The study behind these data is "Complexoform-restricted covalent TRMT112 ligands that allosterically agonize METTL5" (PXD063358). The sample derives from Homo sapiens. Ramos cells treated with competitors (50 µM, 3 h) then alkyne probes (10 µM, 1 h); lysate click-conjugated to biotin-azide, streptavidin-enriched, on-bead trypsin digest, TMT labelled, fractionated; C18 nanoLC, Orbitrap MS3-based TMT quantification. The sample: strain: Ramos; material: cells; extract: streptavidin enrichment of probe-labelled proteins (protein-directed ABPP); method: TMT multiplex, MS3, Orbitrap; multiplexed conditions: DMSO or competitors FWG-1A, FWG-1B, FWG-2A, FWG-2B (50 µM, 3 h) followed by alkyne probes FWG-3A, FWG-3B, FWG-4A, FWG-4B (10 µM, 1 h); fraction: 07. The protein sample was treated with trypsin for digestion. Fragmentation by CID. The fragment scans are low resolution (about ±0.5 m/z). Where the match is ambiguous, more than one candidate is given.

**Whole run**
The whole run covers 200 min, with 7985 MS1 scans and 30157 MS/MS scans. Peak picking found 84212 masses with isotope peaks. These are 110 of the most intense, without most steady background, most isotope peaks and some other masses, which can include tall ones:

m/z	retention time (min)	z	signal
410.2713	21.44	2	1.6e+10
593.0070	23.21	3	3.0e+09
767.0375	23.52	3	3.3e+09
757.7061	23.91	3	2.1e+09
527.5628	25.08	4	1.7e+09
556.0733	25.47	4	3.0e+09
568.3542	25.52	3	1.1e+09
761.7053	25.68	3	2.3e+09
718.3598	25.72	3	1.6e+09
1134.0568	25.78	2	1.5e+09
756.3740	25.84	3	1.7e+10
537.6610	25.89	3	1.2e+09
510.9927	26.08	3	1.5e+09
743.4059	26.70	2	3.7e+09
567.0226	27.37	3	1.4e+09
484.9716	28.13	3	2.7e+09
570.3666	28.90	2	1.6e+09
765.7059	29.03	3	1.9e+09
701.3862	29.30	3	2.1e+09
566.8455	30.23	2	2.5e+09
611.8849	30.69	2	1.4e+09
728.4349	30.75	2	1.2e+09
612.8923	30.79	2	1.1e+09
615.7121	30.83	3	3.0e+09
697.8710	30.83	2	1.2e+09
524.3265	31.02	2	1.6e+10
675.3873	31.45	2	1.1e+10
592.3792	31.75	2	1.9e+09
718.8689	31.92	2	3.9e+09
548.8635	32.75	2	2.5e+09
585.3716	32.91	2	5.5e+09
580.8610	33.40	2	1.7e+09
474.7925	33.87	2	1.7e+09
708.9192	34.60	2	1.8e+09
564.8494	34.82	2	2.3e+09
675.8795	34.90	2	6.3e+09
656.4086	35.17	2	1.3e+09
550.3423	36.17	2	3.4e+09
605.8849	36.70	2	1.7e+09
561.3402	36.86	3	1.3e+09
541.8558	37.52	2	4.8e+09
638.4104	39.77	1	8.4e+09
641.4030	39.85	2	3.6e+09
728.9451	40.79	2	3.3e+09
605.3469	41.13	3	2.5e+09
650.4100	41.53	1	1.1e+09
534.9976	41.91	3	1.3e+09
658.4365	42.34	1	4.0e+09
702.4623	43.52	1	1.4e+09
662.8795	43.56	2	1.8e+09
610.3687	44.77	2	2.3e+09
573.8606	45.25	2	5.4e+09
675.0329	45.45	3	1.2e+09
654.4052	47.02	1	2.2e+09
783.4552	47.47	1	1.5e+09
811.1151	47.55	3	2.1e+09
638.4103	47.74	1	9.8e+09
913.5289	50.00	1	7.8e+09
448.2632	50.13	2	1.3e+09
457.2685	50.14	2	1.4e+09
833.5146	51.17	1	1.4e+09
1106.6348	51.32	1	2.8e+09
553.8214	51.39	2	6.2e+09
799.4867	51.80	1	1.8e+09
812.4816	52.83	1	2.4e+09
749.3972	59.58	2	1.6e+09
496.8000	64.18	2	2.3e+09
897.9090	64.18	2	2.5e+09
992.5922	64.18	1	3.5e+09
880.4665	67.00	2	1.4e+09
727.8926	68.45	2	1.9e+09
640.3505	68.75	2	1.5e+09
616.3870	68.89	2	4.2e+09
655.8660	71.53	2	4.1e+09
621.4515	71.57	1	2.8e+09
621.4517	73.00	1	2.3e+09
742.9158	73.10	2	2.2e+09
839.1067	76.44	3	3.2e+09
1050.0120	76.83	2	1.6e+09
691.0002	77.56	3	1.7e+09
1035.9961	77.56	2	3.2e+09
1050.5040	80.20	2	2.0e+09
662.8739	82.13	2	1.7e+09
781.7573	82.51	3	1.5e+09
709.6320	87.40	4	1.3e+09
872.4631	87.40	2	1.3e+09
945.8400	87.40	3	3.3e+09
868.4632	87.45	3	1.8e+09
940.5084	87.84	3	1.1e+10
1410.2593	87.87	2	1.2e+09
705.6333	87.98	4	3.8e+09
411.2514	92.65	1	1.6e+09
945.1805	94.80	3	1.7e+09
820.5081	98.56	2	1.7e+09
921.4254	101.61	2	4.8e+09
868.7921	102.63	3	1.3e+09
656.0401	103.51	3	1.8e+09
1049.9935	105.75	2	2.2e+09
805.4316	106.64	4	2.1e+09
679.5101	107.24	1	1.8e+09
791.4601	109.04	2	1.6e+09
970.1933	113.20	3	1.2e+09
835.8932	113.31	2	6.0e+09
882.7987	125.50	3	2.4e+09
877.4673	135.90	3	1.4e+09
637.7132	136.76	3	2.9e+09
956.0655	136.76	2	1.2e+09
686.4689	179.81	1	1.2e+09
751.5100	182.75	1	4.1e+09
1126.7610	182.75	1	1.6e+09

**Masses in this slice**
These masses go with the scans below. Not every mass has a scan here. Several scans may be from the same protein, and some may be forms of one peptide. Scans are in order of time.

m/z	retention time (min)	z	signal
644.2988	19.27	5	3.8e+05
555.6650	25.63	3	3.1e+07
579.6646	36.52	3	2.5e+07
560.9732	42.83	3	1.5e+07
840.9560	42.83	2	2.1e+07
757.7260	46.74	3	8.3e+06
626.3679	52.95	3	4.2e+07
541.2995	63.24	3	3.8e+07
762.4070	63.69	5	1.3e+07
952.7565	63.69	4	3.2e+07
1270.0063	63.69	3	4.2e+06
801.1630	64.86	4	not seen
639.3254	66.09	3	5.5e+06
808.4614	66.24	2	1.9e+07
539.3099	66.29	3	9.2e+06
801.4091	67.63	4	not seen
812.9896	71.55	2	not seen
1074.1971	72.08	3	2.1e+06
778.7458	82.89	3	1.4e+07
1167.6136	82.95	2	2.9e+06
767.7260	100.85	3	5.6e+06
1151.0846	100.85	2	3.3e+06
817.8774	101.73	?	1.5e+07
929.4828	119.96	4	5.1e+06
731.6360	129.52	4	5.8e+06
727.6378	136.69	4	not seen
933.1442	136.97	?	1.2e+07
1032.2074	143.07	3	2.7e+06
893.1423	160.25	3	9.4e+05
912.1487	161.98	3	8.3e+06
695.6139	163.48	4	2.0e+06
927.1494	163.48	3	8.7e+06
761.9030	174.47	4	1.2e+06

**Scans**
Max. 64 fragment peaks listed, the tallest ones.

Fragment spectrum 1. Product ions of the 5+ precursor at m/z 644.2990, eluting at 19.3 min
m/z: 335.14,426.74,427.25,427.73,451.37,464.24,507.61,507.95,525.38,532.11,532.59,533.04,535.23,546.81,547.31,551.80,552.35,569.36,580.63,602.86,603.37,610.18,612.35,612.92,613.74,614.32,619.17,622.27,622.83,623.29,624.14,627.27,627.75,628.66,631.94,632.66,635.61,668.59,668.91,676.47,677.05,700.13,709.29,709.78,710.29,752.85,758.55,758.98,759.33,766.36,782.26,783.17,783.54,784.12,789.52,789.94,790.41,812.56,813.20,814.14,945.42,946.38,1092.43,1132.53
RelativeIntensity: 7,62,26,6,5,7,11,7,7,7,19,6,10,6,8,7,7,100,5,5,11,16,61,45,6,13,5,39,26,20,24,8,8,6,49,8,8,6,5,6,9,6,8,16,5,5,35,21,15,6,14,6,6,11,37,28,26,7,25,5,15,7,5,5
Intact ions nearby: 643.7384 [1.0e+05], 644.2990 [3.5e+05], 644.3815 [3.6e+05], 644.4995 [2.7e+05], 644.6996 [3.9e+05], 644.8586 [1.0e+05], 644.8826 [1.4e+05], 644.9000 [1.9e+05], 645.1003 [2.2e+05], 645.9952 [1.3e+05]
Interpretation: (+304.21)-K(+304.21)DLHQNC(+57.02)PHC(+57.02)QVM(+15.99)YC(+57.02)SAEC(+57.02)R - 0.99
Protein: Protein-lysine N-trimethyltransferase SMYD5 (SMYD5, Q6GMV2)
Assignments: {"y2": 335.14, "y3": 464.24, "y4": 535.23, "y5": 622.27, "y6": 782.26, "y7": 945.42, "y8": 1092.43, "y8++": 546.81, "y18+++": 789.52, "b2++": 426.74, "b4++": 551.80, "b13+++": 758.55, "y6 iso1": 783.17, "y7 iso1": 946.38}

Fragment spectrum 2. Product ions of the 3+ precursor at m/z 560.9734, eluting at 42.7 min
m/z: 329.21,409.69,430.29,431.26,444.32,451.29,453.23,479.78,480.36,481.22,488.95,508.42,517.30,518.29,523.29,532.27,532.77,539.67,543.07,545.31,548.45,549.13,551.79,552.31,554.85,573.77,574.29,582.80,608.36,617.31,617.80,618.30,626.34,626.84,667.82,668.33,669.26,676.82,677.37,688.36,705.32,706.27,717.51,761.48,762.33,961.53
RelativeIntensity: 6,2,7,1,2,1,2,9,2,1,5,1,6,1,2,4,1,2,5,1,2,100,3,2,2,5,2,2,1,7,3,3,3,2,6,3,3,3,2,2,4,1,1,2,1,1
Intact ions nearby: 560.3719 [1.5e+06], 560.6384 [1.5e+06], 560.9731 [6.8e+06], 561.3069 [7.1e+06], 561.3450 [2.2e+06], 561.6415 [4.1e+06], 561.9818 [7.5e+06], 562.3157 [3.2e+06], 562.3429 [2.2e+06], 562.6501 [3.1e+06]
Interpretation: (+304.21)-LETLGSASTSTPGR - 0.90
Protein: Sororin (CDCA5, Q96FF9)
Assignments: {"y3": 329.21, "y4": 430.29, "y7": 705.32, "b7++": 488.95, "b8++": 532.27, "b9++": 582.80, "b10++": 626.34, "b11++": 676.82, "b7-H2O++": 479.78, "b10-H2O++": 617.31, "y4 iso1": 431.26, "y7 iso1": 706.27}

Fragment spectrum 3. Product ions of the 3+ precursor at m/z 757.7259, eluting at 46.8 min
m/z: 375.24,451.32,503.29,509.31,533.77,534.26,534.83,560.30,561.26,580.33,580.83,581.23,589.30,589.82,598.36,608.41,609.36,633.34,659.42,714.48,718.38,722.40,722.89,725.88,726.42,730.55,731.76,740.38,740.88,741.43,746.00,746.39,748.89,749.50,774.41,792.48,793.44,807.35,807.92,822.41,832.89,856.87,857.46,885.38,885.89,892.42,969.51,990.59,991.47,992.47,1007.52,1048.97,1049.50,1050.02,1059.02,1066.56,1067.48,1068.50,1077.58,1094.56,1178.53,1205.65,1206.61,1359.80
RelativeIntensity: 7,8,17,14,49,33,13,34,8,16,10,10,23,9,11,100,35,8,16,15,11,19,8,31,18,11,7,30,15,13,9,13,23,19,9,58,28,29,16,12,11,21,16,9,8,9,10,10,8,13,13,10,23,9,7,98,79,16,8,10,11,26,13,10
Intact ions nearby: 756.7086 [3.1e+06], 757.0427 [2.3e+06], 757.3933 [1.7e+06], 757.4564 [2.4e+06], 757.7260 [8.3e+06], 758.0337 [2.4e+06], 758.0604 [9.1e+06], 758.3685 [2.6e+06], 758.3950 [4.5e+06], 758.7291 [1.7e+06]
Interpretation: (+304.21)-GFVPSPTSQPGGHESLVDR - 0.99
Protein: Valine--tRNA ligase (VARS1, P26640)
Assignments: {"y5": 589.30, "y6": 718.38, "y9": 969.51, "y10": 1066.56, "y10++": 533.77, "y14++": 740.38, "b2": 509.31, "b3": 608.41, "b5": 792.48, "b7": 990.59, "b8": 1077.58, "b9": 1205.65, "b11": 1359.80, "b15++": 885.38, "b18++": 1048.97, "a3": 580.33, "y16++ or b14-H2O++": 832.89, "b3 iso1": 609.36, "b5 iso1": 793.44, "y10 iso1": 1067.48, "b9 iso1": 1206.61}

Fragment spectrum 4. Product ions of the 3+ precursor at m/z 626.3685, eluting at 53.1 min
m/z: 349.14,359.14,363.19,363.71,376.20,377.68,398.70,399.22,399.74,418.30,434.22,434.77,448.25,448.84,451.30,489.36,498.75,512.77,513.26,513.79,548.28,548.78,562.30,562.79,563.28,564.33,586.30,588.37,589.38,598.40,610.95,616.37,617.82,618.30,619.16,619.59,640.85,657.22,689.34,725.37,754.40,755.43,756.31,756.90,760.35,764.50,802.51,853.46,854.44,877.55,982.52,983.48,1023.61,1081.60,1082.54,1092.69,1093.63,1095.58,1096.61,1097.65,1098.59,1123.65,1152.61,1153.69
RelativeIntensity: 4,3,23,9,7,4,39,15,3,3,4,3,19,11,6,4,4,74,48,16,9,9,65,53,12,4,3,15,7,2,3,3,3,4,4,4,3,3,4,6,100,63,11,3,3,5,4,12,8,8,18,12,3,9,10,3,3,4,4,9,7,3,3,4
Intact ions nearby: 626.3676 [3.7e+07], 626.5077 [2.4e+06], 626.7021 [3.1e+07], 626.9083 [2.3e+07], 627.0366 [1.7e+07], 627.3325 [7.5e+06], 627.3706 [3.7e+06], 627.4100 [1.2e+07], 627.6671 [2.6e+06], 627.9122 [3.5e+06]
Interpretation: (+304.21)-IVAHAVEVPAVQSPR - 0.99
Protein: Sororin (CDCA5, Q96FF9)
Assignments: {"y3": 359.14, "y5": 586.30, "y7": 754.40, "y7++": 377.68, "y8": 853.46, "y9": 982.52, "y10": 1081.60, "y11": 1152.61, "b1": 418.30, "b3": 588.37, "b4": 725.37, "b4++": 363.19, "b5++": 398.70, "b6++": 448.25, "b7++": 512.77, "b8": 1123.65, "b8++": 562.30, "b9++": 610.95, "b6-H2O": 877.55, "a2": 489.36, "b3 iso1": 589.38, "y7 iso1": 755.43, "y8 iso1": 854.44, "y9 iso1": 983.48}

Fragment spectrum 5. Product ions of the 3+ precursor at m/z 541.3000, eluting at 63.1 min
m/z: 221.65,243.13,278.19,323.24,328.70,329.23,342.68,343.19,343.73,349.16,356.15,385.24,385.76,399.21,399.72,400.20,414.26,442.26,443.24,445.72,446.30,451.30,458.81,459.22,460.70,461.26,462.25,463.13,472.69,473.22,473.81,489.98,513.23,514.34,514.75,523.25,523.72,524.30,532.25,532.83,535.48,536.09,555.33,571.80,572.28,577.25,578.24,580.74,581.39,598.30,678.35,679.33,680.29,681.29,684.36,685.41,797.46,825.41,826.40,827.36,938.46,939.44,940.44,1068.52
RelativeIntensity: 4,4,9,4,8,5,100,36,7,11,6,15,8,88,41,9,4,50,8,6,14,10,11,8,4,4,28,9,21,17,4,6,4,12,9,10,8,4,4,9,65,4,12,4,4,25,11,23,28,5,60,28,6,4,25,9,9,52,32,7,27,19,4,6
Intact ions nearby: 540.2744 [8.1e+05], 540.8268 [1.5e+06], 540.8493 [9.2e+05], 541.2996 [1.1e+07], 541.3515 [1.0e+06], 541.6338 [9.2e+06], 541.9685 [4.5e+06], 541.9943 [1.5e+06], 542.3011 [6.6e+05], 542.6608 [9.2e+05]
Interpretation: (+304.21)-HIEIFTDLSSR - 0.99
Protein: X-ray repair cross-complementing protein 5 (XRCC5, P13010)
Assignments: {"y3": 349.16, "y4": 462.25, "y5": 577.25, "y6": 678.35, "y7": 825.41, "y8": 938.46, "b1": 442.26, "b1++": 221.65, "b2": 555.33, "b2++": 278.19, "b3": 684.36, "b3++": 342.68, "b4": 797.46, "b4++": 399.21, "b5++": 472.69, "b6++": 523.25, "b7++": 580.74, "y8-H2O++": 460.70, "b6-H2O++": 514.34, "b7-H2O++": 571.80, "a1": 414.26, "parent-H2O+++": 535.48, "b1 iso1": 443.24, "y4 iso1": 463.13, "y5 iso1": 578.24, "y6 iso1": 679.33, "b3 iso1": 685.41, "y7 iso1": 826.40, "y8 iso1": 939.44}

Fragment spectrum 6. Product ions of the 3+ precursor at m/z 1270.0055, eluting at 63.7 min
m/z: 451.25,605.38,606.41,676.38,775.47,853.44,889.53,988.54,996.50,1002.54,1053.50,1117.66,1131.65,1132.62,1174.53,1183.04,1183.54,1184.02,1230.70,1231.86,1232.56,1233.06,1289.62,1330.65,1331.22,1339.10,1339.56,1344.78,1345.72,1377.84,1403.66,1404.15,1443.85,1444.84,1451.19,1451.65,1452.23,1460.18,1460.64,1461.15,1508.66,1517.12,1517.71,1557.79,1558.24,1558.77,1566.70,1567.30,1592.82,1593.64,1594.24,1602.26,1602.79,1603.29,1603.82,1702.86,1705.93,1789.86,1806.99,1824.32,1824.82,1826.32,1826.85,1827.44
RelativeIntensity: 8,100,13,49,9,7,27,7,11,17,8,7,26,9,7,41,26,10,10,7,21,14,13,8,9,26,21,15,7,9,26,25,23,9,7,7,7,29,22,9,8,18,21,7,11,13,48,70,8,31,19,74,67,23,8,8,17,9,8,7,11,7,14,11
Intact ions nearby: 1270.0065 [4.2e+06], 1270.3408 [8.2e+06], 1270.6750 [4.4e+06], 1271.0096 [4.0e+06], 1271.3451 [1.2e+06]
Interpretation: (+304.21)-NHK(+304.21)EEMSQLTGQNSGDVNVEINVAPGK(+304.21) - 0.99
Protein: Keratin, type I cytoskeletal 9 (KRT9, P35527) (or a close relative), a common contaminant
Assignments: {"y1": 451.25, "y3": 605.38, "y4": 676.38, "y5": 775.47, "y6": 889.53, "y7": 1002.54, "y8": 1131.65, "y9": 1230.70, "y10": 1344.78, "y11": 1443.85, "y12": 1558.77, "y14": 1702.86, "b3": 988.54, "b4": 1117.66, "b6": 1377.84, "b8": 1592.82, "b9": 1705.93, "b9++": 853.44, "b10": 1806.99, "b12++": 996.50, "b13++": 1053.50, "b16++": 1183.04, "b17++": 1232.56, "b18++": 1289.62, "b19++": 1339.10, "b20++": 1403.66, "b21++": 1460.18, "b22++": 1517.71, "b23++": 1566.70, "b24++": 1602.26, "b10-NH3": 1789.86, "b21-H2O++": 1451.19, "b23-H2O++": 1557.79, "b19-NH3++ or b19-H2O++": 1330.65, "b24-H2O++ or b24-NH3++": 1593.64, "y3 iso1": 606.41, "y8 iso1": 1132.62, "y9 iso1": 1231.86, "y10 iso1": 1345.72, "y11 iso1": 1444.84}

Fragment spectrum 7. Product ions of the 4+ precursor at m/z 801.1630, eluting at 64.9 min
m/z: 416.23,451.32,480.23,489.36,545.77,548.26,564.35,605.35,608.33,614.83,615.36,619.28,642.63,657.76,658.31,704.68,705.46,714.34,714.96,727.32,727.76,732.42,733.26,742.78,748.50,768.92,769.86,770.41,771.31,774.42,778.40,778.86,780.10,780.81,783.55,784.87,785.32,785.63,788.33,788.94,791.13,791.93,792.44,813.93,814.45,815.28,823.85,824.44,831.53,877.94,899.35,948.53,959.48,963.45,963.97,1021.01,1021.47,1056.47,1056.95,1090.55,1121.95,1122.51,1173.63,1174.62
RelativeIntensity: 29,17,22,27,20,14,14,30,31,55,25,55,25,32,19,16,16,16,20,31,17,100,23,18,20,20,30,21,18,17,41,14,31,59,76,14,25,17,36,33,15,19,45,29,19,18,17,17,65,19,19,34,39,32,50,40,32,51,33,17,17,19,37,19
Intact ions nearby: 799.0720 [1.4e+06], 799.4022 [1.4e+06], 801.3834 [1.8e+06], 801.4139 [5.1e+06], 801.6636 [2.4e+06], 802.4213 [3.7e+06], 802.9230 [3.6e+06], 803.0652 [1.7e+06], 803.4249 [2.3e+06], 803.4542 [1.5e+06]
Interpretation: (+304.21)-ENALVQMADGNQAQLAM(+15.99)SHLNGHK(+304.21) - 0.99
Protein: Polypyrimidine tract-binding protein 1 (PTBP1, P26599)
Assignments: {"y1": 451.32, "y12++": 813.93, "y13++": 877.94, "y15++": 963.97, "y16++": 1021.01, "y17++": 1056.47, "y18++": 1122.51, "y18+++": 748.50, "b2": 548.26, "b3": 619.28, "b4": 732.42, "b5": 831.53, "b6": 959.48, "b7": 1090.55, "b12++": 788.33, "b13++": 823.85, "b4-H2O or y10++": 714.34, "b4 iso1": 733.26}

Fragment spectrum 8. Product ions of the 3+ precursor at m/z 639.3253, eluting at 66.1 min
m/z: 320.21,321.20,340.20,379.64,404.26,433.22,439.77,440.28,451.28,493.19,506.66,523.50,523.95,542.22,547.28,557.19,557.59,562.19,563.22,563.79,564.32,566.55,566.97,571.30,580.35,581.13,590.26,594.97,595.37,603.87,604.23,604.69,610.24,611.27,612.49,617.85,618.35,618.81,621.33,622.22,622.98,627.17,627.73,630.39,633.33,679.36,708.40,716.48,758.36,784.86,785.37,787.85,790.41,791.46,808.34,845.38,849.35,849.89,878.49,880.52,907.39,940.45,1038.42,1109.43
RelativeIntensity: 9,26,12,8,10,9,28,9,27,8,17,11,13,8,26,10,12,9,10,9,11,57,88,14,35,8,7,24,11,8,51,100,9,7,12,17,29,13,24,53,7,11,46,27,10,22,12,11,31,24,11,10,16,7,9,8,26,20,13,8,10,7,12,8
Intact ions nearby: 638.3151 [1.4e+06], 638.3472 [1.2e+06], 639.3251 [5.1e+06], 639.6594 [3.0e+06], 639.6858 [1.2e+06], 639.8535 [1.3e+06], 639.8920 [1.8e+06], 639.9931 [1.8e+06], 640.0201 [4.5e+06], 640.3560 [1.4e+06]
Interpretation: (+304.21)-QFVQAMVEHGHELS - 0.99
Protein: Phospholipase ABHD3 (ABHD3, Q8WU67)
Assignments: {"y5": 542.22, "y7": 808.34, "y8": 907.39, "y9": 1038.42, "y10": 1109.43, "b1": 433.22, "b2": 580.35, "b5": 878.49, "b10++": 716.48, "b11++": 784.86, "b12++": 849.35, "b12+++": 566.97, "b13+++": 604.69, "b2-NH3": 563.22, "y6++ or b3++": 340.20, "y6 or b3": 679.36, "b4-NH3 or y7-H2O": 790.41}

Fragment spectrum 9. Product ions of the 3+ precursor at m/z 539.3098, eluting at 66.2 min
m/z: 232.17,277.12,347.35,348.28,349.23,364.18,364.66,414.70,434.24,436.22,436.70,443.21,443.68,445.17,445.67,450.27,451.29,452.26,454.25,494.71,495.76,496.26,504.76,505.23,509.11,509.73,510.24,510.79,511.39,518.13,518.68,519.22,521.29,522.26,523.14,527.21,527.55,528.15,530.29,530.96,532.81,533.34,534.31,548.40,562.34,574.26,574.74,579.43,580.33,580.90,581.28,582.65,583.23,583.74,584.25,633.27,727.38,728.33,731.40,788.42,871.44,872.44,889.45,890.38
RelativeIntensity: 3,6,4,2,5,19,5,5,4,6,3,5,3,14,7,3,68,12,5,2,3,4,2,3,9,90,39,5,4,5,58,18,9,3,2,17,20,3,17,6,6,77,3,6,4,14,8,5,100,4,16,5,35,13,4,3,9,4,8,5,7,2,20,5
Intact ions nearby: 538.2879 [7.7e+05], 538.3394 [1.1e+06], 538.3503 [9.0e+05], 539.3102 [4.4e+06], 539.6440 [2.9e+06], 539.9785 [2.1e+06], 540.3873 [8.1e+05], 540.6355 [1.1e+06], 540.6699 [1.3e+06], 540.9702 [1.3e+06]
Interpretation: (+304.21)-LDPTGTFEK(+304.21) - 0.99
Protein: 2,4-dienoyl-CoA reductase [(3E)-enoyl-CoA-producing], mitochondrial (DECR1, Q16698)
Assignments: {"y1": 451.29, "y2": 580.33, "y3": 727.38, "y3++": 364.18, "y4++": 414.70, "y5++": 443.21, "b2": 533.34, "b4": 731.40, "b5": 788.42, "b6": 889.45, "b6++": 445.17, "b7++": 518.68, "b8++": 583.23, "y2-H2O": 562.34, "b6-H2O": 871.44, "b7-H2O++": 509.73, "b8-H2O++": 574.26, "y1 iso1": 452.26, "b2 iso1": 534.31, "y3 iso1": 728.33, "b6-H2O iso1": 872.44, "b6 iso1": 890.38}

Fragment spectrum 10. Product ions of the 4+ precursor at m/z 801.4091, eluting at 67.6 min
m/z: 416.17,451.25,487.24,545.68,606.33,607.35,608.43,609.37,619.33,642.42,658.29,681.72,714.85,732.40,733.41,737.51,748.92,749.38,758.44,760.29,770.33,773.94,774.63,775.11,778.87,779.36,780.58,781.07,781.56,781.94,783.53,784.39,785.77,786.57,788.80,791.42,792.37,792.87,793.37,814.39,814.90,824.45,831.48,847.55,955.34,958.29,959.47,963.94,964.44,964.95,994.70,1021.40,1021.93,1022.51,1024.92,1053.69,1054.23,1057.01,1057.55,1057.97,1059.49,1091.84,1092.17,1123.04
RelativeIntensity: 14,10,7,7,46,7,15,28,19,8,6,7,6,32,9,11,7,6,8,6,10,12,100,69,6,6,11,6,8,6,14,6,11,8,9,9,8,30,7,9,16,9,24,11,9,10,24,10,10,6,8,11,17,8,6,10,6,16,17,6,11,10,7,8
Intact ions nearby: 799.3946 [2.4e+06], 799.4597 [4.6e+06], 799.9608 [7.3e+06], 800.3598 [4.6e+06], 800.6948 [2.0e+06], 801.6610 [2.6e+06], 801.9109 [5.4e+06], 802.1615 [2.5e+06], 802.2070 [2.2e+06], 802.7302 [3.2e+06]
Against scan 7, this peptide measures about 0.98 Da heavier. Recurring here: that scan's b3, b4, b5, b6, y1, y15++ and y16++.
Interpretation: (+304.21)-ENALVQMADGNQAQLAM(+15.99)SHLN(+0.98)GHK(+304.21) - 0.95
Protein: Polypyrimidine tract-binding protein 1 (PTBP1, P26599)
Assignments: {"y1": 451.25, "y4": 760.29, "y10++": 714.85, "y11++": 778.87, "y15++": 964.44, "y16++": 1021.40, "y17++": 1057.01, "b3": 619.33, "b4": 732.40, "b5": 831.48, "b6": 959.47, "b17++": 1053.69, "y12++ or b5-NH3": 814.39, "b4 iso1": 733.41}

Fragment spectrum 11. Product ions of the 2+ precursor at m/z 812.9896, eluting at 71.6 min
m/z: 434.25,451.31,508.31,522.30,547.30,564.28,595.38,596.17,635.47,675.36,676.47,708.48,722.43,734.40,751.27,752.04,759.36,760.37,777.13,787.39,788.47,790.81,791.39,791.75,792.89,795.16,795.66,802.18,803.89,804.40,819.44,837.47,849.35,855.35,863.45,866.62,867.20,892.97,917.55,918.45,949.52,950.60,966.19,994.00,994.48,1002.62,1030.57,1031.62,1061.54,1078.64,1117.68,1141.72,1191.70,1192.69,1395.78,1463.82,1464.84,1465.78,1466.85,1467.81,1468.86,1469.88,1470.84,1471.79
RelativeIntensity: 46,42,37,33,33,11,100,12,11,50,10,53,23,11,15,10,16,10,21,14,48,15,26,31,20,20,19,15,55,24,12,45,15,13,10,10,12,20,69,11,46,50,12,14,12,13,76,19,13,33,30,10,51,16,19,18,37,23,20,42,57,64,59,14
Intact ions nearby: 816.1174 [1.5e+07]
Interpretation: (+304.21)-EIQLEISGK(+304.21) - 0.99
Protein: Nucleolar complex protein 2 homolog (NOC2L, Q9Y3T9)
Assignments: {"y1": 451.31, "y2": 508.31, "y3": 595.38, "y4": 708.48, "y5": 837.47, "y6": 950.60, "y7": 1078.64, "y8": 1191.70, "b1": 434.25, "b2": 547.30, "b3": 675.36, "b4": 788.47, "b5": 917.55, "b6": 1030.57, "b7": 1117.68, "y5-H2O": 819.44, "a6": 1002.62, "parent-H2O++": 803.89, "b3 iso1": 676.47, "b5 iso1": 918.45, "b6 iso1": 1031.62, "y8 iso1": 1192.69}

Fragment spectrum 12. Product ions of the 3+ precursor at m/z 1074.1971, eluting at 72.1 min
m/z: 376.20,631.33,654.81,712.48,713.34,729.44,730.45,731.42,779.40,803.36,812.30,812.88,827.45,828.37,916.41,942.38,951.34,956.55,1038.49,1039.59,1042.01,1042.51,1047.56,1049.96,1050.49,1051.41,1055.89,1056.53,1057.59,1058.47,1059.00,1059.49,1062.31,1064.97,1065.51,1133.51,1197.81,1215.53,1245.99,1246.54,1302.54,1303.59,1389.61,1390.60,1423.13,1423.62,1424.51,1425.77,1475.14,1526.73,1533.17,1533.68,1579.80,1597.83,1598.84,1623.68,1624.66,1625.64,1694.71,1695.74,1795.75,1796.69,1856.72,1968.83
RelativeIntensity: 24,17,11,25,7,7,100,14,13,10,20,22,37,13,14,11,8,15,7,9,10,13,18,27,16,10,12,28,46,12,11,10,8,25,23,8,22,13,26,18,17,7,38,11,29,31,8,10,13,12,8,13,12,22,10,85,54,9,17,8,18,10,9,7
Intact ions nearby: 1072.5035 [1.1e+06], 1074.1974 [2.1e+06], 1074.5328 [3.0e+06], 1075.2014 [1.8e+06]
Interpretation: (+304.21)-APASVPETPTAVTAPHSSSWDTYYQPR - 0.99
Protein: Phosphatidylserine lipase ABHD16A (ABHD16A, O95870)
Assignments: {"y7": 942.38, "y9": 1215.53, "y10": 1302.54, "y11": 1389.61, "y13": 1623.68, "y13++": 812.30, "y14": 1694.71, "y15": 1795.75, "y20++": 1133.51, "y22++": 1245.99, "y26++": 1423.62, "b1": 376.20, "b4": 631.33, "b5": 730.45, "b7": 956.55, "b8": 1057.59, "b12": 1425.77, "b14": 1597.83, "b16++": 916.41, "b25++": 1475.14, "y13-H2O++": 803.36, "b5-H2O": 712.48, "b8-H2O": 1039.59, "b14-H2O": 1579.80, "b6 or y6": 827.45, "y21++ or b21++": 1197.81, "b13 or y12": 1526.73, "b5-H2O iso1": 713.34, "b5 iso1": 731.42, "b8 iso1": 1058.47, "y10 iso1": 1303.59, "y11 iso1": 1390.60, "b14 iso1": 1598.84, "y13 iso1": 1624.66, "y14 iso1": 1695.74, "y15 iso1": 1796.69}

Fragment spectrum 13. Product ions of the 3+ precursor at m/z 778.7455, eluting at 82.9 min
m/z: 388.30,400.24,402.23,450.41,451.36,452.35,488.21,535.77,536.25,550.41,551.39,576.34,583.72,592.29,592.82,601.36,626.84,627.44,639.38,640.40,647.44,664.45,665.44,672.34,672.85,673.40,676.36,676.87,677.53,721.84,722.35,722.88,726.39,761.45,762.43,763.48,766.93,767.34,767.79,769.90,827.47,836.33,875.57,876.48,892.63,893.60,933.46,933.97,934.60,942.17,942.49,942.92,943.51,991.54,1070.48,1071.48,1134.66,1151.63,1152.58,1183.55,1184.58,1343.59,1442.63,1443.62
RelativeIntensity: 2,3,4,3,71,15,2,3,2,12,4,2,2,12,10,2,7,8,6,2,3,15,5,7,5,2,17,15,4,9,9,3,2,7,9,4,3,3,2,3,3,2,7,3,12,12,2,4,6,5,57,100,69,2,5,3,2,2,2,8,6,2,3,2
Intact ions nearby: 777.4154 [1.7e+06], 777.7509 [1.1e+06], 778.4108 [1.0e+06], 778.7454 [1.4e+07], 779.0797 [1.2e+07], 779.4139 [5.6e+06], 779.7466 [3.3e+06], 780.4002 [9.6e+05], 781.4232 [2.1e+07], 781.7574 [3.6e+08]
Interpretation: (+304.21)-GNYSTDQLC(+57.02)VLDNVK(+304.21) - 0.99
Protein: HEAT repeat-containing protein 3 (HEATR3, Q7Z4Q2)
Assignments: {"y1": 451.36, "y2": 550.41, "y3": 664.45, "y5": 892.63, "y7": 1151.63, "b3": 639.38, "b4": 726.39, "b5": 827.47, "b7": 1070.48, "b7++": 535.77, "b8": 1183.55, "b8++": 592.29, "b9": 1343.59, "b9++": 672.34, "b10": 1442.63, "b10++": 721.84, "b14++": 942.92, "y3-NH3": 647.44, "y4-H2O": 761.45, "y4-NH3": 762.43, "y5-NH3": 875.57, "y1 iso1": 452.35, "y2 iso1": 551.39, "b3 iso1": 640.40, "y3 iso1": 665.44, "y4-NH3 iso1": 763.48, "y5-NH3 iso1": 876.48, "b7 iso1": 1071.48, "y7 iso1": 1152.58, "b8 iso1": 1184.58, "b10 iso1": 1443.62}

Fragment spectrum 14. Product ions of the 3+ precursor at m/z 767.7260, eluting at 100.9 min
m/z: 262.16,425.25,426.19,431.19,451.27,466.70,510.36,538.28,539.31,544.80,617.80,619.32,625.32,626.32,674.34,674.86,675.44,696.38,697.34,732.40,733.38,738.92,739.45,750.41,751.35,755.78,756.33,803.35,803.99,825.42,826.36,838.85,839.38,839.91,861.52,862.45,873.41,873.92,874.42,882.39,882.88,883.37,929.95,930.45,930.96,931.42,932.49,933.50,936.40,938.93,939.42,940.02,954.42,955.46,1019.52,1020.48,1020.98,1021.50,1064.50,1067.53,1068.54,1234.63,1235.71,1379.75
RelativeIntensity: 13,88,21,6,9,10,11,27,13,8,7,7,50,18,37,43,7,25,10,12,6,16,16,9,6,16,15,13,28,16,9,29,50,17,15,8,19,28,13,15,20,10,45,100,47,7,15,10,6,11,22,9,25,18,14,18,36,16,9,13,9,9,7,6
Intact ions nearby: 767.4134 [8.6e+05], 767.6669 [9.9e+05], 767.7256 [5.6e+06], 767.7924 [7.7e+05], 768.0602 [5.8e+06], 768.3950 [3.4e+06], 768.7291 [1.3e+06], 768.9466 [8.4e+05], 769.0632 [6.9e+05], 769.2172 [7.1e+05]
Interpretation: (+304.21)-QWLEASSQLEEASIYSR - 0.99
Protein: Phosphatidylserine lipase ABHD16A (ABHD16A, O95870)
Assignments: {"y2": 262.16, "y3": 425.25, "y4": 538.28, "y5": 625.32, "y6": 696.38, "y7": 825.42, "y8": 954.42, "y9": 1067.53, "b2": 619.32, "b3": 732.40, "b4": 861.52, "b4++": 431.19, "b5": 932.49, "b6": 1019.52, "b8": 1234.63, "b8++": 617.80, "b9++": 674.86, "b10++": 738.92, "b11++": 803.35, "b12++": 839.38, "b13++": 882.39, "b14++": 938.93, "b15++": 1020.98, "b16++": 1064.50, "y8-H2O": 936.40, "b13-H2O++": 873.41, "b14-H2O++": 930.45, "y3 iso1": 426.19, "y4 iso1": 539.31, "y5 iso1": 626.32, "y6 iso1": 697.34, "b3 iso1": 733.38, "y7 iso1": 826.36, "b4 iso1": 862.45, "b5 iso1": 933.50, "y8 iso1": 955.46, "y9 iso1": 1068.54, "b8 iso1": 1235.71}

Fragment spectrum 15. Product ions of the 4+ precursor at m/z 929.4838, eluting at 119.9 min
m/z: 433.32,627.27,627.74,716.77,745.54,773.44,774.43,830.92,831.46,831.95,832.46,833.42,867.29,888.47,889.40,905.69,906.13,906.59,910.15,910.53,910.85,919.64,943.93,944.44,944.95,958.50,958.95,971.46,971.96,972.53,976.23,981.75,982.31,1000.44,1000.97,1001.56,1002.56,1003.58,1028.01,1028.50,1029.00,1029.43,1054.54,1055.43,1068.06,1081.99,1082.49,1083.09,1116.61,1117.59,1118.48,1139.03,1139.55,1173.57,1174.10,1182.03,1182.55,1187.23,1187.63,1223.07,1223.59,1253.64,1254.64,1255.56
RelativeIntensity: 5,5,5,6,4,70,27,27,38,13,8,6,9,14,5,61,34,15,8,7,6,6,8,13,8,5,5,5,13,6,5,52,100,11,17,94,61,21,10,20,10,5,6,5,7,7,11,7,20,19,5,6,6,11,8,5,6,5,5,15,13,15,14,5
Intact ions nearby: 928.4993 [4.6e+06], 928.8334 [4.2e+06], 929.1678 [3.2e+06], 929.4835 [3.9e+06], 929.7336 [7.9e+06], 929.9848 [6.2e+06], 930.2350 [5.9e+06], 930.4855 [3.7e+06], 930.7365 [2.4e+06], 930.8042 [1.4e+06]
Interpretation: (+304.21)-QGPGEPPPRPDLDPELYLSVHDPAGALQAAFR - 0.90
Protein: Tapasin (TAPBP, O15533)
Assignments: {"y10": 1001.56, "y11": 1116.61, "y12": 1253.64, "y19++": 1028.50, "y27+++": 981.75, "b1": 433.32, "b5": 773.44, "b13++": 830.92, "b15++": 944.44, "b16++": 1000.97, "b17++": 1082.49, "b19++": 1182.03, "b21+++": 867.29, "b22+++": 905.69, "b19-NH3++ or b19-H2O++": 1173.57, "b5 iso1": 774.43, "y10 iso1": 1002.56, "y12 iso1": 1254.64}

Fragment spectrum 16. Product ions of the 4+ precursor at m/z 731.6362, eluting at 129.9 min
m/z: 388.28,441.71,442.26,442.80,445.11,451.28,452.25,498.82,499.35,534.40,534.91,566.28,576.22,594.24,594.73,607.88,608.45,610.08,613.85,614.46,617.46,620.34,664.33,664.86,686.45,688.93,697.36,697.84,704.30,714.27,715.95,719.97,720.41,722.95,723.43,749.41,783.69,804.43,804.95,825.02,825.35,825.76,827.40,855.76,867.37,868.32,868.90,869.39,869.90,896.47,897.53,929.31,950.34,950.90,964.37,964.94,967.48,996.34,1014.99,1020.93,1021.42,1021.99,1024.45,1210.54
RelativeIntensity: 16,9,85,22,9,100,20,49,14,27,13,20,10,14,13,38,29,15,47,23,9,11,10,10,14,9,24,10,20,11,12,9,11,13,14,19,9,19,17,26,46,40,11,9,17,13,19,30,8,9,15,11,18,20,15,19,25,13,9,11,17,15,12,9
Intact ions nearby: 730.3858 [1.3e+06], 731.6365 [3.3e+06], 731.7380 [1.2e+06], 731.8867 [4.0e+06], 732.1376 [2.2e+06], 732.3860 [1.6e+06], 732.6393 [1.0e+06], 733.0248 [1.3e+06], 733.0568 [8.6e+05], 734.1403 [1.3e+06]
Interpretation: SDLEMQYETLQEELM(+15.99)ALK(+304.21)K(+304.21) - 0.99
Protein: Keratin, type I cytoskeletal 9 (KRT9, P35527) (or a close relative), a common contaminant
Assignments: {"y1": 451.28, "y2++": 442.26, "y5++": 607.88, "b4": 445.11, "b5": 576.22, "b6": 704.30, "b7": 867.37, "b8": 996.34, "b10": 1210.54, "b17++": 1020.93, "y3++ or b8++": 498.82, "b16++ or y11++": 964.37, "y1 iso1": 452.25}

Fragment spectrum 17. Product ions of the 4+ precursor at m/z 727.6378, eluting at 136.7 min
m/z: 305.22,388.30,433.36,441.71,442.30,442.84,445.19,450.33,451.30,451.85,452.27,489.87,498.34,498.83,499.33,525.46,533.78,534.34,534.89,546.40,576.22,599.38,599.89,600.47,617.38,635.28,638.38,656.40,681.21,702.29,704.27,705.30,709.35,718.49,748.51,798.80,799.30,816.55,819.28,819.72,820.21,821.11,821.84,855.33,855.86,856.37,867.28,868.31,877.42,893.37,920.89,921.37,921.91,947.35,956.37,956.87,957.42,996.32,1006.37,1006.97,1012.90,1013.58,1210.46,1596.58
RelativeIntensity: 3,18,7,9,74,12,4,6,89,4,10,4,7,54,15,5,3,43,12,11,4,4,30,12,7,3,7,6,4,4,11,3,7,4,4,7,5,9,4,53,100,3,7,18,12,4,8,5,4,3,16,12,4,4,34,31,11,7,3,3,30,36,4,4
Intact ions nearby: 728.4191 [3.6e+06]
Relative to scan 16, the neutral mass is about 15.99 Da lighter. Shared peaks include that scan's b4, b5, b6, b7, b8, b10, y1 and y2++. Moved by the same mass, divided by the ion's charge: that scan's b17++ to 1012.90, y5++ to 599.89.
Interpretation: SDLEMQYETLQEELMALK(+304.21)K(+304.21) - 0.99
Protein: Keratin, type I cytoskeletal 9 (KRT9, P35527) (or a close relative), a common contaminant
Assignments: {"y1": 451.30, "y2++": 442.30, "y4++": 534.34, "y5++": 599.89, "y6++": 656.40, "y12+++": 681.21, "b4": 445.19, "b5": 576.22, "b6": 704.27, "b7": 867.28, "b8": 996.32, "b10": 1210.46, "b13": 1596.58, "b13++": 798.80, "b14++": 855.33, "b15++": 920.89, "b17++": 1012.90, "y3++ or b8++": 498.83, "b16++ or y11++": 956.37, "b6 iso1": 705.30, "b7 iso1": 868.31}

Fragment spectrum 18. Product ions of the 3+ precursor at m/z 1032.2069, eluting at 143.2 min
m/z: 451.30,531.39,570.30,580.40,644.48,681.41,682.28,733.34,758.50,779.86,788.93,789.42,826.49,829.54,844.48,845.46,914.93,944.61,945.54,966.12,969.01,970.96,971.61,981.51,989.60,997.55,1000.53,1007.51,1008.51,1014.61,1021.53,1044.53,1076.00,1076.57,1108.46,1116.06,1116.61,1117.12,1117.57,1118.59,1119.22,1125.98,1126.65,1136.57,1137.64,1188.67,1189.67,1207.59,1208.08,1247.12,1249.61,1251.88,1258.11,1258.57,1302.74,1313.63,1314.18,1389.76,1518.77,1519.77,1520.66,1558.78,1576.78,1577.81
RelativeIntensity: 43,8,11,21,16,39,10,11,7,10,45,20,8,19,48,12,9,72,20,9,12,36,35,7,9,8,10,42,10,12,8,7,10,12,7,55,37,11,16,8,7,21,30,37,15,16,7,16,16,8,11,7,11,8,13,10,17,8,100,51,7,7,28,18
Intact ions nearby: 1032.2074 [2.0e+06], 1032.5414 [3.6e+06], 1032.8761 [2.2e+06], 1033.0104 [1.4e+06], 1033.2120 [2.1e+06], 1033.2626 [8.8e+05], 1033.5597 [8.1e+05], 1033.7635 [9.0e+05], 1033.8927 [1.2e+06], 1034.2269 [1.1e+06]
Interpretation: (+304.21)-LLINADPFNSEPETLEYYTEK(+304.21) - 0.99
Protein: Diacylglycerol kinase delta (DGKD, Q16760)
Assignments: {"y1": 451.30, "y2": 580.40, "y3": 681.41, "y4": 844.48, "y5": 1007.51, "y6": 1136.57, "y7": 1249.61, "y10": 1576.78, "y10++": 788.93, "y15++": 1076.00, "b2": 531.39, "b3": 644.48, "b4": 758.50, "b5": 829.54, "b6": 944.61, "b8": 1188.67, "b9": 1302.74, "b10": 1389.76, "b11": 1518.77, "b16++": 1044.53, "b17++": 1125.98, "b18++": 1208.08, "b19++": 1258.11, "y4-H2O": 826.49, "y5-H2O": 989.60, "y10-H2O": 1558.78, "y10-H2O++": 779.86, "b15-H2O++": 970.96, "b20-H2O++": 1313.63, "y3 iso1": 682.28, "y4 iso1": 845.46, "b6 iso1": 945.54, "y5 iso1": 1008.51, "y6 iso1": 1137.64, "b8 iso1": 1189.67, "b11 iso1": 1519.77, "y10 iso1": 1577.81}

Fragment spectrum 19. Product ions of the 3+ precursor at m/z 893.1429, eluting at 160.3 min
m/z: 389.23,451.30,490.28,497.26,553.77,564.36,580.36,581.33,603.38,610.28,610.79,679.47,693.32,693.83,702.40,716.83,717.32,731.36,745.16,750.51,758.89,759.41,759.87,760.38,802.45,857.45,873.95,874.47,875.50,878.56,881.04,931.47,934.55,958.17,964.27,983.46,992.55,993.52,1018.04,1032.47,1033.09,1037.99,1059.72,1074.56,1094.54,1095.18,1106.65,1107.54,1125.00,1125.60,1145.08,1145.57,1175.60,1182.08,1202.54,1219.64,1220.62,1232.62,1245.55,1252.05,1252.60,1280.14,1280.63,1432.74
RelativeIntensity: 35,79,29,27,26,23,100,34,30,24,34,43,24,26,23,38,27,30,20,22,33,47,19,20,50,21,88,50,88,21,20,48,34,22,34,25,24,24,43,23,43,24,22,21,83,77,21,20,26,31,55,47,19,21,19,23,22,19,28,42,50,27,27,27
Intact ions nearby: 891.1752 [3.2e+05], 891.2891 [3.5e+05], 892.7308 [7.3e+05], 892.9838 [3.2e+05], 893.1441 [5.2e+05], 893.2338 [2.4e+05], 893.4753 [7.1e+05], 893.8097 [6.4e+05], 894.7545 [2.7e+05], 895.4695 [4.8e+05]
Interpretation: (+304.21)-QLQM(+15.99)IQEQISNLEAQITDVR - 0.90
Protein: Keratin, type I cytoskeletal 9 (KRT9, P35527) (or a close relative), a common contaminant
Assignments: {"y3": 389.23, "y4": 490.28, "y5": 603.38, "y6": 731.36, "y7": 802.45, "y8": 931.47, "y11": 1245.55, "b5": 934.55, "b9": 1432.74, "b12++": 873.95, "b15++": 1037.99, "b16++": 1094.54, "b17++": 1145.08, "b18++": 1202.54, "b19++": 1252.60}

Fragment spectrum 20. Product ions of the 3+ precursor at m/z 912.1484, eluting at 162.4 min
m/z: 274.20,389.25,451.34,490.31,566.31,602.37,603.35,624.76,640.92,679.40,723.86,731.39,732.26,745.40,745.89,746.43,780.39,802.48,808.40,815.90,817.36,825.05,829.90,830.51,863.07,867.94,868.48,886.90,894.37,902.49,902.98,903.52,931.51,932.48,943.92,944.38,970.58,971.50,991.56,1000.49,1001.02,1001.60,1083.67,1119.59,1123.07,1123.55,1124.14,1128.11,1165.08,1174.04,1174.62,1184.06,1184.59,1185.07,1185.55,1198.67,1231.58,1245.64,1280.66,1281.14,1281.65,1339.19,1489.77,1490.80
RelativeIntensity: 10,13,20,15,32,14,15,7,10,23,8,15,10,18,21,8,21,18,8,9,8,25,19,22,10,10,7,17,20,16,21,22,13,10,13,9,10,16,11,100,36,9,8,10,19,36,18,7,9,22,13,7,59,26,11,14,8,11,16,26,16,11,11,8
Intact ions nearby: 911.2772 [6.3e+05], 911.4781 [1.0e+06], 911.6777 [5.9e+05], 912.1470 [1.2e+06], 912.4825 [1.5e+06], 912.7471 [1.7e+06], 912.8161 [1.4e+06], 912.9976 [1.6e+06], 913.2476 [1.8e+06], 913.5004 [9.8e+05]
Against scan 19, the neutral mass is about 57.02 Da heavier. Recurring here: that scan's y3, y7, y8 and y11. Moved by the same mass, divided by the ion's charge: scan 19's b5 to 991.56 (b6 here), b9 to 1489.77 (b10 here), b17++ to 1174.04 (b18++ here), b19++ to 1281.14 (b20++ here).
Interpretation: (+304.21)-GQLQM(+15.99)IQEQISNLEAQITDVR - 0.90
Protein: Keratin, type I cytoskeletal 9 (KRT9, P35527) (or a close relative), a common contaminant
Assignments: {"y2": 274.20, "y3": 389.25, "y7": 802.48, "y8": 931.51, "y11": 1245.64, "y14++": 808.40, "b6": 991.56, "b7": 1119.59, "b8++": 624.76, "b10": 1489.77, "b10++": 745.89, "b13++": 902.98, "b18++": 1174.04, "b20++": 1281.14, "y4 or b2": 490.31, "y5 or b3": 603.35, "y6 or b4": 731.39, "y19++ or b17++": 1123.07, "b8-NH3 or b19++": 1231.58, "y8 iso1": 932.48, "b10 iso1": 1490.80}

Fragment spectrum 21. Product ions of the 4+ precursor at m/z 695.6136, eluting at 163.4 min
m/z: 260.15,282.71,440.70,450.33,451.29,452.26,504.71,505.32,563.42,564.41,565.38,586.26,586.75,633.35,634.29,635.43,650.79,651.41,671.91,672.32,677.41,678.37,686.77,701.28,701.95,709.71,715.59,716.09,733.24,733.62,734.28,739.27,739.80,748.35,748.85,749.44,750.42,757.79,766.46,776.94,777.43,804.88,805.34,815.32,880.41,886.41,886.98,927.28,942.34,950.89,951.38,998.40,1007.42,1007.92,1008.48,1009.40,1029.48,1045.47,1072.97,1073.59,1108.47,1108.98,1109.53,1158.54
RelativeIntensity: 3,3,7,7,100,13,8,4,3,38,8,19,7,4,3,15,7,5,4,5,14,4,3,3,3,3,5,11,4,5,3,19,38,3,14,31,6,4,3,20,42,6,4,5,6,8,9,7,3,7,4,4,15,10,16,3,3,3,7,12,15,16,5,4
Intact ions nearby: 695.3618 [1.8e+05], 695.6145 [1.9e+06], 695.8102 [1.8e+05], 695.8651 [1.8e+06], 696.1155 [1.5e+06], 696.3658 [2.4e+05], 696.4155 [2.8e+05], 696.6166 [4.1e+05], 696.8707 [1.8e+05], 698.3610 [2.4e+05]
Interpretation: (+304.21)-SDLEMQYETLQEELMALK(+304.21) - 0.99
Protein: Keratin, type I cytoskeletal 9 (KRT9, P35527) (or a close relative), a common contaminant
Assignments: {"y1": 451.29, "y2": 564.41, "y2++": 282.71, "y3": 635.43, "y4": 766.46, "y8++": 633.35, "y11++": 804.88, "b4": 749.44, "b5": 880.41, "b6": 1008.48, "b7++": 586.26, "b9++": 701.28, "b15++": 1072.97, "b16++": 1108.98, "b10-H2O++": 748.85, "y6++ or b6++": 504.71, "y1 iso1": 452.26, "y2 iso1": 565.38, "b4 iso1": 750.42, "b6 iso1": 1009.40}

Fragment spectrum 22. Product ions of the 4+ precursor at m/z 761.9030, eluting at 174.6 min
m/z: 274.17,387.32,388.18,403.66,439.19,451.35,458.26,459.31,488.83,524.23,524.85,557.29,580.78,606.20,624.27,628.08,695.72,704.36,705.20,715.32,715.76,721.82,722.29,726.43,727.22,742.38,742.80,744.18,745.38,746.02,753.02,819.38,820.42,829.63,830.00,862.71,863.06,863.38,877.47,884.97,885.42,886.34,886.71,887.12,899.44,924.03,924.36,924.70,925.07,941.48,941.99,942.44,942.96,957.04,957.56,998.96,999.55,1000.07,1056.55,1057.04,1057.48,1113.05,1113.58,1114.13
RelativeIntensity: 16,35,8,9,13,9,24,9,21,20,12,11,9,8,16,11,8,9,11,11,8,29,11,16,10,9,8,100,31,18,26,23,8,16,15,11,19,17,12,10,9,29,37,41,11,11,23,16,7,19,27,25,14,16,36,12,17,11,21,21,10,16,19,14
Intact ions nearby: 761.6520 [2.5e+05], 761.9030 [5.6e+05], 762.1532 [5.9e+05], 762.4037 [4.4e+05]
Interpretation: (+304.21)-DDEAAAVALSSLIHALDDLDM(+15.99)VAIVR at M+1 - 0.99
Protein: X-ray repair cross-complementing protein 5 (XRCC5, P13010)
Assignments: {"y2": 274.17, "y3": 387.32, "y4": 458.26, "y5": 557.29, "y6": 704.36, "y7": 819.38, "y13++": 742.38, "y17++": 942.44, "b6": 877.47, "b15++": 884.97, "b16++": 941.48, "b18++": 1056.55, "b19++": 1113.05, "y18++ or b17++": 998.96, "y3 iso1": 388.18, "y4 iso1": 459.31, "y7 iso1": 820.42}

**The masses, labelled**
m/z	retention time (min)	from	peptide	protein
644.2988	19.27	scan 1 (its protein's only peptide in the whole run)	(+304.21)-K(+304.21)DLHQNC(+57.02)PHC(+57.02)QVM(+15.99)YC(+57.02)SAEC(+57.02)R	SMYD5 (rests on one peptide)
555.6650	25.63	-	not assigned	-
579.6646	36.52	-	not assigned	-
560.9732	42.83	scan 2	(+304.21)-LETLGSASTSTPGR	CDCA5
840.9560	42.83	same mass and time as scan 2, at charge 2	(+304.21)-LETLGSASTSTPGR	CDCA5
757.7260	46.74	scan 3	(+304.21)-GFVPSPTSQPGGHESLVDR	VARS1
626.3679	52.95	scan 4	(+304.21)-IVAHAVEVPAVQSPR	CDCA5
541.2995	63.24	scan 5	(+304.21)-HIEIFTDLSSR	XRCC5
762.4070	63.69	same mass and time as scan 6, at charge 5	(+304.21)-NHK(+304.21)EEMSQLTGQNSGDVNVEINVAPGK(+304.21)	KRT9 (or a close relative), a contaminant
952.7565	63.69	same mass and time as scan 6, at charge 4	(+304.21)-NHK(+304.21)EEMSQLTGQNSGDVNVEINVAPGK(+304.21)	KRT9 (or a close relative), a contaminant
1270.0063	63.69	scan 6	(+304.21)-NHK(+304.21)EEMSQLTGQNSGDVNVEINVAPGK(+304.21)	KRT9 (or a close relative), a contaminant
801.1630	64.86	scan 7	(+304.21)-ENALVQMADGNQAQLAM(+15.99)SHLNGHK(+304.21)	PTBP1
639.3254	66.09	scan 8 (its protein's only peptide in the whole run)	(+304.21)-QFVQAMVEHGHELS	ABHD3 (rests on one peptide)
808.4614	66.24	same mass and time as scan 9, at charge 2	(+304.21)-LDPTGTFEK(+304.21)	DECR1
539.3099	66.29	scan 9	(+304.21)-LDPTGTFEK(+304.21)	DECR1
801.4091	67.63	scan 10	(+304.21)-ENALVQMADGNQAQLAM(+15.99)SHLN(+0.98)GHK(+304.21)	PTBP1
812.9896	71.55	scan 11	(+304.21)-EIQLEISGK(+304.21)	NOC2L
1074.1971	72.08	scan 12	(+304.21)-APASVPETPTAVTAPHSSSWDTYYQPR	ABHD16A
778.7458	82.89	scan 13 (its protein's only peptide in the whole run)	(+304.21)-GNYSTDQLC(+57.02)VLDNVK(+304.21)	HEATR3 (rests on one peptide)
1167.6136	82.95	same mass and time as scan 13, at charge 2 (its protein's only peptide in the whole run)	(+304.21)-GNYSTDQLC(+57.02)VLDNVK(+304.21)	HEATR3 (rests on one peptide)
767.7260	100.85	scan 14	(+304.21)-QWLEASSQLEEASIYSR	ABHD16A
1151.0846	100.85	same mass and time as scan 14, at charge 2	(+304.21)-QWLEASSQLEEASIYSR	ABHD16A
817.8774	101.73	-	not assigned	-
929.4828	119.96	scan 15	(+304.21)-QGPGEPPPRPDLDPELYLSVHDPAGALQAAFR	TAPBP
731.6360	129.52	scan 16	SDLEMQYETLQEELM(+15.99)ALK(+304.21)K(+304.21)	KRT9 (or a close relative), a contaminant
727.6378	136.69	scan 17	SDLEMQYETLQEELMALK(+304.21)K(+304.21)	KRT9 (or a close relative), a contaminant
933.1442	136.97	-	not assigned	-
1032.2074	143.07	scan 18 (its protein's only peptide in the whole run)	(+304.21)-LLINADPFNSEPETLEYYTEK(+304.21)	DGKD (rests on one peptide)
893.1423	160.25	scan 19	(+304.21)-QLQM(+15.99)IQEQISNLEAQITDVR	KRT9 (or a close relative), a contaminant
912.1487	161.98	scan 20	(+304.21)-GQLQM(+15.99)IQEQISNLEAQITDVR	KRT9 (or a close relative), a contaminant
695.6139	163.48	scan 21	(+304.21)-SDLEMQYETLQEELMALK(+304.21)	KRT9 (or a close relative), a contaminant
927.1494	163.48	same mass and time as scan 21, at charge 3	(+304.21)-SDLEMQYETLQEELMALK(+304.21)	KRT9 (or a close relative), a contaminant
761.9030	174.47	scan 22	(+304.21)-DDEAAAVALSSLIHALDDLDM(+15.99)VAIVR at M+1	XRCC5

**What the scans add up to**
- Scans 2 and 4: 2 peptides of Sororin (CDCA5, Q96FF9). These scans cover residues 63-77 and 149-162 of its 252 residues.
- Scans 5 and 22: 2 peptides of X-ray repair cross-complementing protein 5 (XRCC5, P13010). These scans cover residues 131-141 and 369-394 of its 732 residues.
- Scans 6, 16, 17, 19, 20 and 21: 5 peptides of Keratin, type I cytoskeletal 9 (KRT9, P35527), a common contaminant. These scans cover residues 272-317 and 407-427 of its 623 residues.
- Scans 12 and 14: 2 peptides of Phosphatidylserine lipase ABHD16A (ABHD16A, O95870). These scans cover residues 25-51 and 472-488 of its 558 residues.